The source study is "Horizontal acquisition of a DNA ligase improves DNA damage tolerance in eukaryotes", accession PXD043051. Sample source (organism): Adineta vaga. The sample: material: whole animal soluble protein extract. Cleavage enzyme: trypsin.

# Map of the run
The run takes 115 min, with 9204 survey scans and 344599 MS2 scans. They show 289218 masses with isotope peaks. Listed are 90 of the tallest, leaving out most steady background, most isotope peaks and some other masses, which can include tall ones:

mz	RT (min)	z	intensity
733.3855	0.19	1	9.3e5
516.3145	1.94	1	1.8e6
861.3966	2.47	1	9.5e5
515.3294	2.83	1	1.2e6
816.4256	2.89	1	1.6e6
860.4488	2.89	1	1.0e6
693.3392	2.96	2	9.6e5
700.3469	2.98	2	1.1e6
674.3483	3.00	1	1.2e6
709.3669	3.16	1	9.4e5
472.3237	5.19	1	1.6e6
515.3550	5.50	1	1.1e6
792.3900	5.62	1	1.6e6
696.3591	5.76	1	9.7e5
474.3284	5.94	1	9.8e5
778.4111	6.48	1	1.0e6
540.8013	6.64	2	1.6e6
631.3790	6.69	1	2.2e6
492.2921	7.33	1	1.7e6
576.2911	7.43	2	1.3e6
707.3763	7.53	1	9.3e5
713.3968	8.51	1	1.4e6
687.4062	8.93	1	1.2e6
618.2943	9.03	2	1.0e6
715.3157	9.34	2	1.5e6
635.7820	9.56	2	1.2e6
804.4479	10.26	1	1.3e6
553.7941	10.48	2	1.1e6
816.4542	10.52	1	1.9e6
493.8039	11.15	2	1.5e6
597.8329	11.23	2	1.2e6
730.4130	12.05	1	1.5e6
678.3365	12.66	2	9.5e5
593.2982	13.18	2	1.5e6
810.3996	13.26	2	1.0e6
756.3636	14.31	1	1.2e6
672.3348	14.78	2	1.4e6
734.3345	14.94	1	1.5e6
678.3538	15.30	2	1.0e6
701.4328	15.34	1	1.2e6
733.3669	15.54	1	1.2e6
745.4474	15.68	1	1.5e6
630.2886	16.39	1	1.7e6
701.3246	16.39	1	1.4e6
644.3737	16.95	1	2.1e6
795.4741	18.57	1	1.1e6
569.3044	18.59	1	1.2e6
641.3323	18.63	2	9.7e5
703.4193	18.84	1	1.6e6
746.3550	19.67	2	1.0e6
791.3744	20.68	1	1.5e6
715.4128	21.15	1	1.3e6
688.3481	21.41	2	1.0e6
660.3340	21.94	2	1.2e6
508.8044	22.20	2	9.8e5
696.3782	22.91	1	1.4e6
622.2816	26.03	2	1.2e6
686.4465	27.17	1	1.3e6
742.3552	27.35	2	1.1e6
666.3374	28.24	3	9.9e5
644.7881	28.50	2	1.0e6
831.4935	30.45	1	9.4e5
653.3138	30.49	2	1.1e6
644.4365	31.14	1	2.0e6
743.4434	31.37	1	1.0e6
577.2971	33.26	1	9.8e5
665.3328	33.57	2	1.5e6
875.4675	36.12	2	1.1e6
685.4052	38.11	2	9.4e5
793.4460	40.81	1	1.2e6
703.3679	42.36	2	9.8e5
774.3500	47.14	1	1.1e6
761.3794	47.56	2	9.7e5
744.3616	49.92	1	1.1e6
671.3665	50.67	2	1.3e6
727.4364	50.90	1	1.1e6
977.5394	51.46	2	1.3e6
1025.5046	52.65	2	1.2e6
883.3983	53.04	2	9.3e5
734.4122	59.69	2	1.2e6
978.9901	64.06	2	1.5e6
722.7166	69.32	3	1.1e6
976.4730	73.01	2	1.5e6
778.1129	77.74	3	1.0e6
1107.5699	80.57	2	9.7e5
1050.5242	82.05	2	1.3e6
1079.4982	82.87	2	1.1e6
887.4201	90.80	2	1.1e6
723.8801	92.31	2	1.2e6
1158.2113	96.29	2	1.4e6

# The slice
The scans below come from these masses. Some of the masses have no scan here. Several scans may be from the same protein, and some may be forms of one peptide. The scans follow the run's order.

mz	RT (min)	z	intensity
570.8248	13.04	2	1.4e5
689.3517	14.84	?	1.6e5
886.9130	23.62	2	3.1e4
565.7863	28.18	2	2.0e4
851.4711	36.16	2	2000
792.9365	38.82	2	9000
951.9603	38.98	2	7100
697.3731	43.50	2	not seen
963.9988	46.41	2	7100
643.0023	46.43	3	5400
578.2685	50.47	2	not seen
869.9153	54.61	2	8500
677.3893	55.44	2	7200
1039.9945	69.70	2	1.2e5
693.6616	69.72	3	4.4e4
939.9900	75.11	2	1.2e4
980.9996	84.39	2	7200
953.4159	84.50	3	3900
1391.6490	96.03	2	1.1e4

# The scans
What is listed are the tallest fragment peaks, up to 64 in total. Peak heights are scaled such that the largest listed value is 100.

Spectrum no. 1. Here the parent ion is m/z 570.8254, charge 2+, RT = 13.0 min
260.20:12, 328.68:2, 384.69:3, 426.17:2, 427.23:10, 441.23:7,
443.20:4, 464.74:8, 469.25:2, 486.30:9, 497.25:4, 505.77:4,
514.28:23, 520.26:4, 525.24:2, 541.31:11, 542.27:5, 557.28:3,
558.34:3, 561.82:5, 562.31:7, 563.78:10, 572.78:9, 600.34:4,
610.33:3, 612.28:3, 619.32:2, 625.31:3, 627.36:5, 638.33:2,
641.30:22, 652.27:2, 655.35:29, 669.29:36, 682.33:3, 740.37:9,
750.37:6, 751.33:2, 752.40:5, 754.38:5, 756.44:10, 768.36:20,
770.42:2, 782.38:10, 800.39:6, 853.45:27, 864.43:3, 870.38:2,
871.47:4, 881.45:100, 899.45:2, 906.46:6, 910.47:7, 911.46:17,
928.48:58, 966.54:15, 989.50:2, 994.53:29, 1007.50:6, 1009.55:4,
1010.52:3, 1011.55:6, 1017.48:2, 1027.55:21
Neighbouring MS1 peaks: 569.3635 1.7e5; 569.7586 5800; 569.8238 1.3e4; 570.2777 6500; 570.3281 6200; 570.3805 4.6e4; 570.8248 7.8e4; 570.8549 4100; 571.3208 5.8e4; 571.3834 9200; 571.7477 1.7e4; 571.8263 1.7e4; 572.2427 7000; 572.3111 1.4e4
Top candidate: IEKHFPELK (confidence 55%)
From: DYW domain-containing protein (XAT740_LOCUS26553, A0A815AH10, Adineta ricciae), if the peptide is right
Peak annotations:
mz,ion
260.20,y2+
441.23,b7++
486.30,y4+
505.77,y8-NH3++
514.28,y8++
542.27,int EKHF
561.82,precursor-H2O++
562.31,precursor-NH3++
627.36,a5+
638.33,b5-NH3+
655.35,b5+
752.40,b6+
770.42,y6+
853.45,a7+
864.43,b7-NH3+
881.45,b7+
966.54,a8+
994.53,b8+
1009.55,y8-H2O+
1010.52,y8-NH3+
1027.55,y8+

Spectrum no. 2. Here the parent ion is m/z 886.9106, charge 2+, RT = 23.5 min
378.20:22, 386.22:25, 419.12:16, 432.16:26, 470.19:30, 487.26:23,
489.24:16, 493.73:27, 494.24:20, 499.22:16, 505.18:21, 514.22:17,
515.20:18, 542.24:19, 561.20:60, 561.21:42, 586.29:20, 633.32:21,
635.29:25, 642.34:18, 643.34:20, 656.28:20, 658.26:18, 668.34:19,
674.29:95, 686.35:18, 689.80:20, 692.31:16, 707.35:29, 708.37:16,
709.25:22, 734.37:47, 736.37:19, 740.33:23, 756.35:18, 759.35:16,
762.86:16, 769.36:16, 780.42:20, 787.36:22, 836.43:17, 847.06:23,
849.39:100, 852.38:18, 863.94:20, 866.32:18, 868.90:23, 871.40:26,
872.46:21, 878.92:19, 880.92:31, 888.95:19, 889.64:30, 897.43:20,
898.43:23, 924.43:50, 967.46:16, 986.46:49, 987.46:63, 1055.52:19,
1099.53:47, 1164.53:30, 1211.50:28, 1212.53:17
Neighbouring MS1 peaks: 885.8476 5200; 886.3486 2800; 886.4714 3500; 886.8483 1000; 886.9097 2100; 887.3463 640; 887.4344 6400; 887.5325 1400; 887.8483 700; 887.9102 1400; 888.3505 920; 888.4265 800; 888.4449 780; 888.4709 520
Top candidate: AC[Carbamidomethyl]EEAIIHDTQQTEK (confidence 99%)
From: Vinculin (IZO911_LOCUS27350, A0A818NJS2, Adineta steineri)
Peak annotations:
mz,ion
419.12,int C[Carbamidomethyl]EE
487.26,y4-H2O+
493.73,y8++
561.20,b5+
633.32,y5+
642.34,y11++
656.28,b6-H2O+
674.29,b6+
689.80,b12-H2O++
734.37,y6+
740.33,b13-H2O++
762.86,y13-NH3++
769.36,b7-H2O+
787.36,b7+
849.39,y7+
924.43,b8+
986.46,y8+
1099.53,y9+

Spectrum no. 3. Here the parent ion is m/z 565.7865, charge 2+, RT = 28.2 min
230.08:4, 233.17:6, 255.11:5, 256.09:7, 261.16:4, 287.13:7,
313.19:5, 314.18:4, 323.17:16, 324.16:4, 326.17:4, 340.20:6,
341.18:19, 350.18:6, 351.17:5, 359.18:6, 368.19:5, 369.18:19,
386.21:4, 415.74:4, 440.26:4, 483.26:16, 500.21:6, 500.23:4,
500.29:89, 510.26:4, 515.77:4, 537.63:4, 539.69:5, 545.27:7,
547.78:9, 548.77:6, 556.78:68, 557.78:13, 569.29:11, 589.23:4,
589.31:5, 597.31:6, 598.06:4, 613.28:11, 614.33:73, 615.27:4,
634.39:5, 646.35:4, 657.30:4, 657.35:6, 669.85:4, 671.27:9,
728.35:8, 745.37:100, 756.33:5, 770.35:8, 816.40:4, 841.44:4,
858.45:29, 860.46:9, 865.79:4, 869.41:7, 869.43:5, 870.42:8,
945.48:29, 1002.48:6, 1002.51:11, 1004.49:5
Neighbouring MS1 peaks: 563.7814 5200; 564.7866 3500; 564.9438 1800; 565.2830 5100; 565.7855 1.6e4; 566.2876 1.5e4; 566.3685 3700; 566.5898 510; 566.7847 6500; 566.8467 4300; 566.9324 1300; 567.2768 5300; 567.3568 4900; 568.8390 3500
Top candidate: unknown

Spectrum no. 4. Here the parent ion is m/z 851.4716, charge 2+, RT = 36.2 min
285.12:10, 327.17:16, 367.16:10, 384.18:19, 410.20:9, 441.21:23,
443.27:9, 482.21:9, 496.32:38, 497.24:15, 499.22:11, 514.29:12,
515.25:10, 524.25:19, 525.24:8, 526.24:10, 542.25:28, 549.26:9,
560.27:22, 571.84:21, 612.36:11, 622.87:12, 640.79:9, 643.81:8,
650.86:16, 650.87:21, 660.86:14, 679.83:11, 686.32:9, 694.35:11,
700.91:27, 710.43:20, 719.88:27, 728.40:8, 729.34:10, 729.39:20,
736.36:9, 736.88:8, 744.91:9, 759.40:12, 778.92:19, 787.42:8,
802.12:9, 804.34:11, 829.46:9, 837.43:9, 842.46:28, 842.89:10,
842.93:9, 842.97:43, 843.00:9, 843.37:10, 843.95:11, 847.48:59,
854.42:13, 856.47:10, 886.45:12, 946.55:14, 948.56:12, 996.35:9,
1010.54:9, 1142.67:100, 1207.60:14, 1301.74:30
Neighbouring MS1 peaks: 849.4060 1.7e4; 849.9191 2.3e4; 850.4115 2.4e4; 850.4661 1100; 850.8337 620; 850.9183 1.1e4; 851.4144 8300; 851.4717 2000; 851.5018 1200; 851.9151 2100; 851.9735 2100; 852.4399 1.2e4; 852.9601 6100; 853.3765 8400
Top candidate: SNSIGTPVVHVDHLVK (confidence 90%)
From: ABC transporter domain-containing protein (EDS130_LOCUS13313, A0A814EM54, Adineta ricciae)
Peak annotations:
mz,ion
384.18,b4-H2O+
441.21,b5-H2O+
496.32,y4+
542.25,b6-H2O+
560.27,b6+
571.84,y10++
650.87,y12++
710.43,y6+
719.88,b14-H2O++
829.46,y7-H2O+
837.43,b9-H2O+
842.46,precursor-H2O++
842.97,precursor-NH3++
847.48,y7+
946.55,y8+
1142.67,y10+

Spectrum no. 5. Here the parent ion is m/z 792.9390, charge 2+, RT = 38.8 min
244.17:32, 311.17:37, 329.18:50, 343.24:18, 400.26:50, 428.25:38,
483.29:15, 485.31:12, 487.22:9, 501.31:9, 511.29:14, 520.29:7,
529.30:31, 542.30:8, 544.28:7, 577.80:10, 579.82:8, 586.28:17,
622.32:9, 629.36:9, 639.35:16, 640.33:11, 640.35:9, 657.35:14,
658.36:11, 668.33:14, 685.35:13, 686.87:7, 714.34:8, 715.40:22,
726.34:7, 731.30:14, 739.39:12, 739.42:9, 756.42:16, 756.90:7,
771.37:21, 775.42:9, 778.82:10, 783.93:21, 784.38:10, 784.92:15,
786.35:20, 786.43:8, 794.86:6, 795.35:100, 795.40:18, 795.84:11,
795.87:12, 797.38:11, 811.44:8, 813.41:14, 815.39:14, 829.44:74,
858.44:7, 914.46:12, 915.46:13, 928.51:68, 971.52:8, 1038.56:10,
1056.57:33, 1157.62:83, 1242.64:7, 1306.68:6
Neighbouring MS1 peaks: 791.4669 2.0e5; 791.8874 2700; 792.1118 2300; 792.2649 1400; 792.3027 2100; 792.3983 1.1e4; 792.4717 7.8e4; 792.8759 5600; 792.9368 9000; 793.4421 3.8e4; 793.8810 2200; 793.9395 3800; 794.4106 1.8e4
Top candidate: LTNVTQVNTEAAVPK (confidence 99%)
From: a variant or close relative of Rieske domain-containing protein (JYZ213_LOCUS16026, A0A814GVK6, Adineta steineri)
Peak annotations:
mz,ion
244.17,y2+
311.17,b3-H2O+
329.18,b3+
343.24,y3+
400.26,a4+
428.25,b4+
485.31,y5+
501.31,a5+
511.29,b5-H2O+
529.30,b5+
640.33,b6-NH3+
715.40,y7+
756.42,b7+
783.93,precursor-H2O++
811.44,y8-H2O+
829.44,y8+
928.51,y9+
971.52,b9+
1038.56,y10-H2O+
1056.57,y10+
1157.62,y11+
1242.64,b12+

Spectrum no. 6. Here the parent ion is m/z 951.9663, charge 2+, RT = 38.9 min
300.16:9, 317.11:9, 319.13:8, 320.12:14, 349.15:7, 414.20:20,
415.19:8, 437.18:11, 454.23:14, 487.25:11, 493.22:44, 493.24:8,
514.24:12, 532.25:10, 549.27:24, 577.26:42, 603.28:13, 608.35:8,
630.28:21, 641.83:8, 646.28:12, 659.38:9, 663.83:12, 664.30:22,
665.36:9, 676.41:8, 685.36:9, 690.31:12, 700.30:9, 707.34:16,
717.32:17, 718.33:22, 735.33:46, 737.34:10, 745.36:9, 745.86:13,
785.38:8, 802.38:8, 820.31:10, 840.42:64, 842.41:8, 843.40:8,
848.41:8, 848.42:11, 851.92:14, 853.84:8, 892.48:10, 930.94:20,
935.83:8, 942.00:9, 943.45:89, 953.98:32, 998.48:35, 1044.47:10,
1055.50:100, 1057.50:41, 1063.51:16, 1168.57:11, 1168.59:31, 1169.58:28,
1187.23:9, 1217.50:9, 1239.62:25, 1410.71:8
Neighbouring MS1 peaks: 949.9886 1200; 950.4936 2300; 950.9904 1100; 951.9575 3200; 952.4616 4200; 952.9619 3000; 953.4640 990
Top candidate: AEVNYSAIGGTPLHSAC[Carbamidomethyl]R (confidence 45%) or AEVNYASIGGTPLHSAC[Carbamidomethyl]R (confidence 30%)
The peaks leave doubt about the order of one residue pair.
Peak annotations for the leading candidate:
mz,ion
300.16,b3+
414.20,b4+
493.22,y4+
549.27,a5+
577.26,b5+
630.28,y5+
646.28,b6-H2O+
663.83,y13++
664.30,b6+
707.34,a7+
717.32,b7-H2O+
735.33,b7+
745.36,y14++
745.86,y14++ iso1
802.38,y15++
840.42,y7+
843.40,y16-NH3++
848.41,b8+
851.92,y16++
943.45,precursor-NH3++
998.48,y9+
1055.50,y10+
1063.51,b11+
1168.59,y11+
1239.62,y12+
1410.71,b14+

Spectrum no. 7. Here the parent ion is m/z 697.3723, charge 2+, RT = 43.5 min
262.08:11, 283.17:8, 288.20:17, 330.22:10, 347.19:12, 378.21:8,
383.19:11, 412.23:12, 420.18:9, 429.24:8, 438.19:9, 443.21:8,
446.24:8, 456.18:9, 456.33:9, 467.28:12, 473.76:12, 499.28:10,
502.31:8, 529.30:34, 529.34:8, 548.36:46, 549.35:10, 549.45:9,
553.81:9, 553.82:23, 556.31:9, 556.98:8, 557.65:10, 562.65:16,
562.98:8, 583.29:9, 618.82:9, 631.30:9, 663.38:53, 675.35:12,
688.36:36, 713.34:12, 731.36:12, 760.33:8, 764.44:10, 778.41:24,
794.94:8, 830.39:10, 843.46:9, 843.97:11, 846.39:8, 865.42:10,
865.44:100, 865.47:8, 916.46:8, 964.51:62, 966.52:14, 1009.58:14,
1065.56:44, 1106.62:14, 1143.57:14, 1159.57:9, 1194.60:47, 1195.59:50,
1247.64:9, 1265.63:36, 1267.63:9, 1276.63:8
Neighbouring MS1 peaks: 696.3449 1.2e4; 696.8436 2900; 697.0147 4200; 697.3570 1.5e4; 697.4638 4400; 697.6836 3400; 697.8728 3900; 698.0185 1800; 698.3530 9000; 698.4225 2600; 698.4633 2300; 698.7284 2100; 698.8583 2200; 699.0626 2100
Top candidate: KAETVSDDLFLR (confidence 99%)
From: Rieske domain-containing protein (JYZ213_LOCUS16026, A0A814GVK6, Adineta steineri)
Peak annotations:
mz,ion
288.20,y2+
473.76,y8-H2O++
529.30,b5+
548.36,y4+
663.38,y5+
688.36,precursor-H2O++
713.34,b7-H2O+
731.36,b7+
778.41,y6+
846.39,b8+
865.44,y7+
964.51,y8+
1065.56,y9+
1194.60,y10+
1247.64,y11-H2O+
1265.63,y11+

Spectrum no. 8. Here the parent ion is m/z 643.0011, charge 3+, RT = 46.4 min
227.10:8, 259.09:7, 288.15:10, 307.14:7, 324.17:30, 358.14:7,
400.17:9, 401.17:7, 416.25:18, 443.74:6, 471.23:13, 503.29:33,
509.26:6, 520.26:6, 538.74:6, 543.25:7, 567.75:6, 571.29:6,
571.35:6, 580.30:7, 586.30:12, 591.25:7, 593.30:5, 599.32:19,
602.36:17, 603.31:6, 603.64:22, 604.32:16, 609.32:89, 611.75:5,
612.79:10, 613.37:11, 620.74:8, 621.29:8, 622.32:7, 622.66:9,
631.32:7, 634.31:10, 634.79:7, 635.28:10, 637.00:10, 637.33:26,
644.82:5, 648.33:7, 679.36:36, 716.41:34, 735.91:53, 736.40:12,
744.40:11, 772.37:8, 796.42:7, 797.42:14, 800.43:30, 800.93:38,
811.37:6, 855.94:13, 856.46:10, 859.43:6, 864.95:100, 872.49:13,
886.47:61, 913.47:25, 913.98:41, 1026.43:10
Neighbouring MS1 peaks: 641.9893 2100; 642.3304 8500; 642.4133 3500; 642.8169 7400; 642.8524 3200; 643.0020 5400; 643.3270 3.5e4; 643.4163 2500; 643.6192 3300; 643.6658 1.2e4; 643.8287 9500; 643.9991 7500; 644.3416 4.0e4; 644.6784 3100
Top candidate: TPEEIAREEGVNVSQLR (confidence 99%)
From: Rieske domain-containing protein (JYZ213_LOCUS16026, A0A814GVK6, Adineta steineri)
Peak annotations:
mz,ion
503.29,y4+
602.36,y5+
609.32,y16+++
637.00,precursor-H2O+++
637.33,precursor-NH3+++
679.36,y12++
716.41,y6+
735.91,y13++
797.42,b7+
800.43,y14++
800.93,y14++ iso1
855.94,y15-H2O++
864.95,y15++
872.49,y8+
913.47,y16++

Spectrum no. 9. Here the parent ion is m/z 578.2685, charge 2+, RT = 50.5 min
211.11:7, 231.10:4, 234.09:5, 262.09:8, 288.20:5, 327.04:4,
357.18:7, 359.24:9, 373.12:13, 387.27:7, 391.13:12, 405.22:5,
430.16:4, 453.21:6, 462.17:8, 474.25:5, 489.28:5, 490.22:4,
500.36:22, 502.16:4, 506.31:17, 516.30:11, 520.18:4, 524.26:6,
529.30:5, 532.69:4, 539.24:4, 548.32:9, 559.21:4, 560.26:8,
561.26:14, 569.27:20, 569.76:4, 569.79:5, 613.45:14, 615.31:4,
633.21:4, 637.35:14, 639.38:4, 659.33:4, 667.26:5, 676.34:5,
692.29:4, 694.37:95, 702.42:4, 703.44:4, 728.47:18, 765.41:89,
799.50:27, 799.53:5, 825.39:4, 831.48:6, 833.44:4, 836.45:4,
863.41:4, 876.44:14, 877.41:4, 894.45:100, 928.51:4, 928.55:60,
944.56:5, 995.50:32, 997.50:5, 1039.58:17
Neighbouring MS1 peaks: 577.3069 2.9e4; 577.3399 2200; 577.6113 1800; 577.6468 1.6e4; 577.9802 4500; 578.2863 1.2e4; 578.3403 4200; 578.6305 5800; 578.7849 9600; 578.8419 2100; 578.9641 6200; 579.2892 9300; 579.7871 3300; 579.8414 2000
Top candidate: M[Oxidation]NEQMFALR (confidence 99%)
From: Phosphoglycerate mutase (EDS130_LOCUS10820, A0A814AYW4, Adineta ricciae)
Peak annotations:
mz,ion
234.09,a2+
262.09,b2+
288.20,y2+
359.24,y3+
373.12,b3-H2O+
391.13,b3+
489.28,y4-NH3+
502.16,b4-NH3+
506.31,y4+
569.27,precursor-H2O++
569.76,precursor-NH3++
633.21,b5-NH3+
637.35,y5+
765.41,y6+
876.44,y7-H2O+
877.41,y7-NH3+
894.45,y7+

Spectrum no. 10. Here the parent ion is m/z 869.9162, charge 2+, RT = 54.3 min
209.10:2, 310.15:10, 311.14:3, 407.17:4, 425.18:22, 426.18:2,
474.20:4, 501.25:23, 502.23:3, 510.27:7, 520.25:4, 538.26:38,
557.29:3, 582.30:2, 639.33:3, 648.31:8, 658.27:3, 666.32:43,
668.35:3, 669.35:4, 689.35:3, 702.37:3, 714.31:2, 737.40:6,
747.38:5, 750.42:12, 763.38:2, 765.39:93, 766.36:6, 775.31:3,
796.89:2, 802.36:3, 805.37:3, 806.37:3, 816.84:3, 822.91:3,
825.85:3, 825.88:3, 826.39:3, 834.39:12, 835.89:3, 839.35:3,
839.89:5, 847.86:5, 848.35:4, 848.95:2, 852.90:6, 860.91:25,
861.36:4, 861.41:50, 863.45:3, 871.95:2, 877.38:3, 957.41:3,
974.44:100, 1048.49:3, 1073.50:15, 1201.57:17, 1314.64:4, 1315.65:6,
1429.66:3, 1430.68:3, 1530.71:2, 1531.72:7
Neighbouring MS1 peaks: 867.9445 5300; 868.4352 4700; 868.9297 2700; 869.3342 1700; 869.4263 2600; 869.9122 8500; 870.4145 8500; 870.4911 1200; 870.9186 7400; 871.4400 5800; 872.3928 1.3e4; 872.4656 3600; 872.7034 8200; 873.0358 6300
Top candidate: AHTDIQVPNFDYYR (confidence 99%)
From: Rieske domain-containing protein (JYZ213_LOCUS16026, A0A814GVK6, Adineta steineri)
Peak annotations:
mz,ion
209.10,b2+
310.15,b3+
407.17,b4-H2O+
425.18,b4+
474.20,int PNFD
501.25,y3+
510.27,a5+
520.25,b5-H2O+
538.26,b5+
648.31,b6-H2O+
666.32,b6+
747.38,b7-H2O+
765.39,b7+
825.88,y13-NH3++
834.39,y13++
860.91,precursor-H2O++
861.41,precursor-NH3++
877.38,y6+
957.41,y7-NH3+
974.44,y7+
1073.50,y8+
1201.57,y9+
1314.64,y10+
1315.65,y10+ iso1
1429.66,y11+
1530.71,y12+

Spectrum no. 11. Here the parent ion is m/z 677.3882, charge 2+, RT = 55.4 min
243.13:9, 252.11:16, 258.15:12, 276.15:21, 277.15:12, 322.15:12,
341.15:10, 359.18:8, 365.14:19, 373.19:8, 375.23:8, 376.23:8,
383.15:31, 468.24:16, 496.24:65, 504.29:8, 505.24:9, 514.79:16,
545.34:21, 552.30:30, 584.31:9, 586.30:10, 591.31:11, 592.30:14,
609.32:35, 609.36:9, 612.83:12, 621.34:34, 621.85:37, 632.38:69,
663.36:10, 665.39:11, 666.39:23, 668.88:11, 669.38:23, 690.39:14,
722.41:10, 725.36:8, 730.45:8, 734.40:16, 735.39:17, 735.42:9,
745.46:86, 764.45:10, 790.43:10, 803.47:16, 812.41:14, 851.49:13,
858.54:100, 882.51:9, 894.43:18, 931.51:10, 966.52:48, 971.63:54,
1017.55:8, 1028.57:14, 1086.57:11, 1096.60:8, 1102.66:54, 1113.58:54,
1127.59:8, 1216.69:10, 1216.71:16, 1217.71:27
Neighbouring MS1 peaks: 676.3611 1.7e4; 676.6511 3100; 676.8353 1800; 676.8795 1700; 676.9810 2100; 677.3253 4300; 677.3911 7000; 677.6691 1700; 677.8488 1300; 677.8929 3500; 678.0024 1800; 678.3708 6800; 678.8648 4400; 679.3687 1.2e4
Top candidate: HNMIILSGLVTR (confidence 99%)
From: Rieske domain-containing protein (JYZ213_LOCUS16026, A0A814GVK6, Adineta steineri)
Peak annotations:
mz,ion
252.11,b2+
359.18,int NMI
365.14,b3-H2O+
375.23,y3+
383.15,b3+
468.24,a4+
496.24,b4+
545.34,y5+
591.31,b5-H2O+
592.30,b5-NH3+
609.32,b5+
632.38,y6+
668.88,precursor-NH3++
722.41,b6+
745.46,y7+
858.54,y8+
971.63,y9+
1102.66,y10+
1216.71,y11+
Apparently also in the isolation window: IKFDSVIYIEK, charge 2, m/z 677.89; its peaks: y2+ 276.15, b4+ 504.29, y4+ 552.30, y5+ 665.39, b6+ 690.39, b7+ 803.47, y7+ 851.49, y8+ 966.52, y9+ 1113.58

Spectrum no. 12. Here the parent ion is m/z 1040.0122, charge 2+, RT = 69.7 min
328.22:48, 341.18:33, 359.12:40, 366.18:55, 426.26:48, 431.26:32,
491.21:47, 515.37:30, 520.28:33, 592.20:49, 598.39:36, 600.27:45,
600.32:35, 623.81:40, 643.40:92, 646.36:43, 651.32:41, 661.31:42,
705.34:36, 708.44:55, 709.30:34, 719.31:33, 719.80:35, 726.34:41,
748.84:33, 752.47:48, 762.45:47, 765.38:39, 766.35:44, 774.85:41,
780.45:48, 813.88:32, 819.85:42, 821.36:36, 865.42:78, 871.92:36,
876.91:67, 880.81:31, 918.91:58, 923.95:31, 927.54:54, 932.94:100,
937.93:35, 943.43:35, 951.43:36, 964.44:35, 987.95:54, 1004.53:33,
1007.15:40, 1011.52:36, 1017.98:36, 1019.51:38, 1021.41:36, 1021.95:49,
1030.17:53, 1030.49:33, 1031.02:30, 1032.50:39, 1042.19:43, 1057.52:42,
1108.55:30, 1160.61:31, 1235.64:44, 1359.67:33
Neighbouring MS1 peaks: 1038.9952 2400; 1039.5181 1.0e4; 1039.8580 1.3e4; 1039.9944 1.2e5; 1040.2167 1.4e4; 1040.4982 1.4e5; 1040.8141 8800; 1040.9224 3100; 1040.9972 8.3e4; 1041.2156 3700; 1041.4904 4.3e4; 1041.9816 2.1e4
Top candidate: TLLLTTHFMEESDALSDR (confidence 90%)
From: ABC transporter domain-containing protein (EDS130_LOCUS13313, A0A814EM54, Adineta ricciae)
Peak annotations:
mz,ion
328.22,b3+
643.40,b6+
752.47,a7+
762.45,b7-H2O+
780.45,b7+
819.85,y14++
923.95,y16-H2O++
927.54,b8+
932.94,y16++
1031.02,precursor-H2O++

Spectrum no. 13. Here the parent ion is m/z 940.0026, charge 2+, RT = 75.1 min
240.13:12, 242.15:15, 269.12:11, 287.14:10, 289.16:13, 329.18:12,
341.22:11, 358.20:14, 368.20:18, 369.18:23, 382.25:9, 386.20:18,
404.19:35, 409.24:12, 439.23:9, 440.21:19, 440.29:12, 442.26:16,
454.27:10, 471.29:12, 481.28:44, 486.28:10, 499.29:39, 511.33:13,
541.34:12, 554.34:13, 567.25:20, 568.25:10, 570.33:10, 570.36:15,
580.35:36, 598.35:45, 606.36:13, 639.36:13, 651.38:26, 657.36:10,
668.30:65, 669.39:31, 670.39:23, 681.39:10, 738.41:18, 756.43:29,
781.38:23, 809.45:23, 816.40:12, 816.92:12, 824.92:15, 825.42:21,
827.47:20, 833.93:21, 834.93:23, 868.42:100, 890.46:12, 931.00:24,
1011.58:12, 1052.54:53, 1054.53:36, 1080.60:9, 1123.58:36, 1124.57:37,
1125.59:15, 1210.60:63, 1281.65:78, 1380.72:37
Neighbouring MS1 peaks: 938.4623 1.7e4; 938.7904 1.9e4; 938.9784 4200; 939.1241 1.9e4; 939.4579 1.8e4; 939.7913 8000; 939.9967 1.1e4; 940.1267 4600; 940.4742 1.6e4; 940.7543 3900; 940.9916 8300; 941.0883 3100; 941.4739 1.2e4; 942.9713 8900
Top candidate: VLQGTVASALASITYDNR (confidence 99%)
From: Ankyrin and armadillo repeat-containing protein (JYZ213_LOCUS3185, A0A813Q7U6, Adineta steineri)
Peak annotations:
mz,ion
269.12,int QGT-H2O
287.14,int QGT
289.16,y2+
329.18,int GTVA
341.22,b3+
386.20,int QGTV
404.19,y3+
471.29,a5+
481.28,b5-H2O+
499.29,b5+
567.25,y4+
570.36,a6+
580.35,b6-H2O+
598.35,b6+
651.38,b7-H2O+
668.30,y5+
669.39,b7+
738.41,b8-H2O+
756.43,b8+
781.38,y6+
809.45,b9-H2O+
824.92,y16-H2O++
825.42,y16-NH3++
827.47,b9+
833.93,y16++
868.42,y7+
890.46,y17++
931.00,precursor-H2O++
1011.58,b11+
1052.54,y9+
1080.60,b12-H2O+
1123.58,y10+
1210.60,y11+
1281.65,y12+
1380.72,y13+

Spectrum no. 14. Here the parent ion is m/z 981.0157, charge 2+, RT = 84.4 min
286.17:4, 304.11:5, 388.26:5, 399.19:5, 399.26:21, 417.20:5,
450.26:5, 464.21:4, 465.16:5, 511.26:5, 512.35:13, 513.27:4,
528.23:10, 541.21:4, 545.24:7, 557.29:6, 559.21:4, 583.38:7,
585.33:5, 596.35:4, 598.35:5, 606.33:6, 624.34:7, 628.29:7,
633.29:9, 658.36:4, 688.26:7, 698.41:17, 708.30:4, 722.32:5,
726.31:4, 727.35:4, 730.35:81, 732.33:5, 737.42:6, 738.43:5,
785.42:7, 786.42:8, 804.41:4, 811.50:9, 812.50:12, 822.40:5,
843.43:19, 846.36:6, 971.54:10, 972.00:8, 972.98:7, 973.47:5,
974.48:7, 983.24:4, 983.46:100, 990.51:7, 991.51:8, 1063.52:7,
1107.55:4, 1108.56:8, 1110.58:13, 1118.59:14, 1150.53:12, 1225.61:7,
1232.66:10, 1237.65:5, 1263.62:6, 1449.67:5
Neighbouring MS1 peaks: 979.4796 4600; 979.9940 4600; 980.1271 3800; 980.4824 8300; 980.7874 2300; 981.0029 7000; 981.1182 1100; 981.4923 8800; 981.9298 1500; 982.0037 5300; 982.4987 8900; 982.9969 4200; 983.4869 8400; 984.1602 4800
Top candidate: none found

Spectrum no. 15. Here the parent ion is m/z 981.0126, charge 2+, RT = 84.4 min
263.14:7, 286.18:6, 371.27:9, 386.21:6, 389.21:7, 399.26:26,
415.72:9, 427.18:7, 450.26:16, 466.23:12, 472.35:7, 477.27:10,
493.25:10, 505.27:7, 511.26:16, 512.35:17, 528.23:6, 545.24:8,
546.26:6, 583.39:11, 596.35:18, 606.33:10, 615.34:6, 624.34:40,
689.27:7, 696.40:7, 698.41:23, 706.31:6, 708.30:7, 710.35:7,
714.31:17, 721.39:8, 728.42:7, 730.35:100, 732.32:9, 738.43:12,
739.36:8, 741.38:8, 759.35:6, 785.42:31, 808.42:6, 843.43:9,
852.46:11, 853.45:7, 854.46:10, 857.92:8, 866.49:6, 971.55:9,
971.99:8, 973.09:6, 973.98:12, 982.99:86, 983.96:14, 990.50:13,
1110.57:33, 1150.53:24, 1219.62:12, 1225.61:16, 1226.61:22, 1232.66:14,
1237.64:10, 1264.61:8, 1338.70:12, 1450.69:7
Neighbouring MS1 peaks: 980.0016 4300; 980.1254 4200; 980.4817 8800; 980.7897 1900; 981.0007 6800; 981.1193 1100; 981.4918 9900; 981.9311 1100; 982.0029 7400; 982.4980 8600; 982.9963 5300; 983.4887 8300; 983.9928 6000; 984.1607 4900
Top candidate: no peptide assigned

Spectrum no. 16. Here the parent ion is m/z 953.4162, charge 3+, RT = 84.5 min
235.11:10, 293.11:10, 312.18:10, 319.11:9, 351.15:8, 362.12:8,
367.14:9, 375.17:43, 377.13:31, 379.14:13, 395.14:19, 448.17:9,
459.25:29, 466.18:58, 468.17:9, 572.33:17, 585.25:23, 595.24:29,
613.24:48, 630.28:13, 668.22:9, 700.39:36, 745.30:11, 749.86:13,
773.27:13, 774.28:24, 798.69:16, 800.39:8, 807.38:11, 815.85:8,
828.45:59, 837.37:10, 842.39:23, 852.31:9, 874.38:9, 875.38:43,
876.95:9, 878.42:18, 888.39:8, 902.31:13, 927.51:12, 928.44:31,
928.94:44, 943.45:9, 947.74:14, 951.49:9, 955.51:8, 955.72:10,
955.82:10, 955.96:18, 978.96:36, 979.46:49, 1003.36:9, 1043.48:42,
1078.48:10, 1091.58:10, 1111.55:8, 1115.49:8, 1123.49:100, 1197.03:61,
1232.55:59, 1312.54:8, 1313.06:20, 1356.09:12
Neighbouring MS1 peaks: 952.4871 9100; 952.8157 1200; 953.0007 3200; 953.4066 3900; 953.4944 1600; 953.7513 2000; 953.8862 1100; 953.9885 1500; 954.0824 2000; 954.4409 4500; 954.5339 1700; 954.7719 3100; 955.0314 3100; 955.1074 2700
Top candidate: FSC[Carbamidomethyl]AFC[Carbamidomethyl]ETTAADDYEYVQQLFHR (confidence 99%)
From: small monomeric GTPase (XAT740_LOCUS18862, A0A814PVC8, Adineta ricciae)
Peak annotations:
mz,ion
235.11,b2+
293.11,int YE
312.18,y2+
319.11,int SC[Carbamidomethyl]A
367.14,a3+
377.13,b3-H2O+
379.14,int C[Carbamidomethyl]AF
395.14,b3+
448.17,b4-H2O+
459.25,y3+
466.18,b4+
572.33,y4+
585.25,a5+
595.24,b5-H2O+
613.24,b5+
700.39,y5+
773.27,b6+
828.45,y6+
842.39,y13++
875.38,y21+++
902.31,b7+
927.51,y7+
928.44,y15++
928.94,y15++ iso1
947.74,precursor-NH3+++
978.96,y16++
979.46,y16++ iso1
1003.36,b8+
1043.48,y17++
1123.49,y18++
1197.03,y19++
1232.55,y20++
1356.09,y22++

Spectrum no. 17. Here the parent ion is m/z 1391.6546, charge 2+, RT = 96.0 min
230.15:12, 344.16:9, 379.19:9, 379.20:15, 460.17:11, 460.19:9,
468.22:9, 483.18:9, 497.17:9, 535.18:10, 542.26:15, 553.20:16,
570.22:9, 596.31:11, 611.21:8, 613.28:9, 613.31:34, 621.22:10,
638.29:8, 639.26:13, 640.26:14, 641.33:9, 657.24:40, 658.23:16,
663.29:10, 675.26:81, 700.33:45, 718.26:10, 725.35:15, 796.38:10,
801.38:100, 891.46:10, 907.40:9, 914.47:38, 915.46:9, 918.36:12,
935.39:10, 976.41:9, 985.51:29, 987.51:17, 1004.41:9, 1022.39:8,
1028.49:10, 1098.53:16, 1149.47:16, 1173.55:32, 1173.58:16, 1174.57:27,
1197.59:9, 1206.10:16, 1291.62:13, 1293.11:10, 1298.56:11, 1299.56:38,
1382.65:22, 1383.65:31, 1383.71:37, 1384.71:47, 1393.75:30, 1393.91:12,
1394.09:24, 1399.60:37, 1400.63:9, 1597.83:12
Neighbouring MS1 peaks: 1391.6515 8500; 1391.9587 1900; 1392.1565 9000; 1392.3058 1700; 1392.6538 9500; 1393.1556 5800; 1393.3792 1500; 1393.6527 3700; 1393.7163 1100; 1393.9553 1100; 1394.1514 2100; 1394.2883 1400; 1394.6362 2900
Top candidate: DAGD[Carbamidomethyl]ATSPYSYLTPIGMAITSAYMTK (confidence 25%) or D[Carbamidomethyl]AGDATSPYSYLTPIGMAITSAYMTK (confidence 25%) or [Carbamidomethyl]-DAGDATSPYSYLTPIGMAITSAYMTK (confidence 20%)
The site of the modification is ambiguous.
From: Rieske domain-containing protein (JYZ213_LOCUS16026, A0A814GVK6, Adineta steineri), if the peptide is right
Peak annotations for the leading candidate:
mz,ion
230.15,y2-H2O+
379.20,y3+
542.26,y4+
570.22,b6-H2O+
613.31,y5+
657.24,b7-H2O+
675.26,b7+
700.33,y6+
725.35,int PYSYLT
801.38,y7+
914.47,y8+
915.46,y17-H2O++
935.39,b9+
985.51,y9+
1004.41,b10-H2O+
1022.39,b10+
1098.53,y10-H2O+
1173.55,y11+
1298.56,b12+
1382.65,precursor-H2O++
1383.71,y13+
1384.71,y13+ iso1
1399.60,b13+
1597.83,y15+

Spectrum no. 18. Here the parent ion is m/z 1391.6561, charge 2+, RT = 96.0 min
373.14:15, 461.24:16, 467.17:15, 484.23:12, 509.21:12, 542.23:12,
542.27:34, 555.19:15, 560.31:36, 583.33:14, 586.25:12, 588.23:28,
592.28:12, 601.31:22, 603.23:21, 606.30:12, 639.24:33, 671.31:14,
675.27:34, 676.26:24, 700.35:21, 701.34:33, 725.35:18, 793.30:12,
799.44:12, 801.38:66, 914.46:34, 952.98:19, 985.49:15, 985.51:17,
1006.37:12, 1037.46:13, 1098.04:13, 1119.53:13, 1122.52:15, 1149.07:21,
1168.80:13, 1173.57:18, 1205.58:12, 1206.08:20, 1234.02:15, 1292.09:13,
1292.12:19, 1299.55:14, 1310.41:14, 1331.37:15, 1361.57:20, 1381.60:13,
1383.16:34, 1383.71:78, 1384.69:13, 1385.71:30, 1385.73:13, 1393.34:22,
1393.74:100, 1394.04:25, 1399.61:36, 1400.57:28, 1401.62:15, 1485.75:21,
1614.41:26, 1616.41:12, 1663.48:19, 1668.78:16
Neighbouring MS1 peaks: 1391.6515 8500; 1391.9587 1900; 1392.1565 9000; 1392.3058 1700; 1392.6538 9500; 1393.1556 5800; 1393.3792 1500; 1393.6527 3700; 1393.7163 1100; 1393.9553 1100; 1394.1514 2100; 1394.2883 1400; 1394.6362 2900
Top candidate: [Carbamidomethyl]-DAGDATSPYSYLTPIGMAITSAYMTK (confidence 20%) or DAGD[Carbamidomethyl]ATSPYSYLTPIGMAITSAYMTK (confidence 10%) or D[Carbamidomethyl]AGDATSPYSYLTPIGMAITSAYMTK (confidence 10%)
The site of the modification is ambiguous.
From: Rieske domain-containing protein (JYZ213_LOCUS16026, A0A814GVK6, Adineta steineri), if the peptide is right
Peak annotations for the leading candidate:
mz,ion
542.27,y4+
588.23,b6+
675.27,b7+
700.35,y6+
725.35,int PYSYLT
801.38,y7+
914.46,y8+
985.51,y9+
1098.04,y20++
1173.57,y11+
1381.60,b13-H2O+
1383.16,precursor-NH3++
1383.71,y13+
1399.61,b13+

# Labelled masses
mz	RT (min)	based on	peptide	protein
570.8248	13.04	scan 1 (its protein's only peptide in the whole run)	IEKHFPELK (uncertain)	DYW domain-containing protein (A0A815AH10), if the peptide is right (rests on one peptide)
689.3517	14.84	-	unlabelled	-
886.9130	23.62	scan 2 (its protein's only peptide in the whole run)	AC[Carbamidomethyl]EEAIIHDTQQTEK	Vinculin (A0A818NJS2) (rests on one peptide)
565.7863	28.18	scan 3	unlabelled	-
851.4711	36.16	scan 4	SNSIGTPVVHVDHLVK	ABC transporter domain-containing protein (A0A814EM54)
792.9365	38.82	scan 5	LTNVTQVNTEAAVPK	a variant or close relative of Rieske domain-containing protein (A0A814GVK6)
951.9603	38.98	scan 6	AEVNYSAIGGTPLHSAC[Carbamidomethyl]R (only a guess)	-
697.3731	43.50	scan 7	KAETVSDDLFLR	Rieske domain-containing protein (A0A814GVK6)
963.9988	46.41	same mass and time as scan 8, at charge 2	TPEEIAREEGVNVSQLR	Rieske domain-containing protein (A0A814GVK6)
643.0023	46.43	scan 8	TPEEIAREEGVNVSQLR	Rieske domain-containing protein (A0A814GVK6)
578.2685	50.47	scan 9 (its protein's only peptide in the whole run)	M[Oxidation]NEQMFALR	Phosphoglycerate mutase (A0A814AYW4) (rests on one peptide)
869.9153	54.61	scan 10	AHTDIQVPNFDYYR	Rieske domain-containing protein (A0A814GVK6)
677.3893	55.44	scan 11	HNMIILSGLVTR	Rieske domain-containing protein (A0A814GVK6)
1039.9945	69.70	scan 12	TLLLTTHFMEESDALSDR	ABC transporter domain-containing protein (A0A814EM54)
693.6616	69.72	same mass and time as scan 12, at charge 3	TLLLTTHFMEESDALSDR	ABC transporter domain-containing protein (A0A814EM54)
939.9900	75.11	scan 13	VLQGTVASALASITYDNR	Ankyrin and armadillo repeat-containing protein (A0A813Q7U6)
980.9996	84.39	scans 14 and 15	unlabelled	-
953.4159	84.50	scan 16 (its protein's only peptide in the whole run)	FSC[Carbamidomethyl]AFC[Carbamidomethyl]ETTAADDYEYVQQLFHR	small monomeric GTPase (A0A814PVC8) (rests on one peptide)
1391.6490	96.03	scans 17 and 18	DAGD[Carbamidomethyl]ATSPYSYLTPIGMAITSAYMTK (only a guess)	Rieske domain-containing protein (A0A814GVK6), if the peptide is right

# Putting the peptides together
- Scans 4 and 12: 2 peptides of ABC transporter domain-containing protein (EDS130_LOCUS13313, A0A814EM54, Adineta ricciae). These scans cover residues 557-572 and 751-768 of its 1727 residues.
- Scans 5, 7, 8, 10 and 11: 5 peptides of Rieske domain-containing protein (JYZ213_LOCUS16026, A0A814GVK6, Adineta steineri) or of its close relatives. Scans 17 and 18 may belong here too.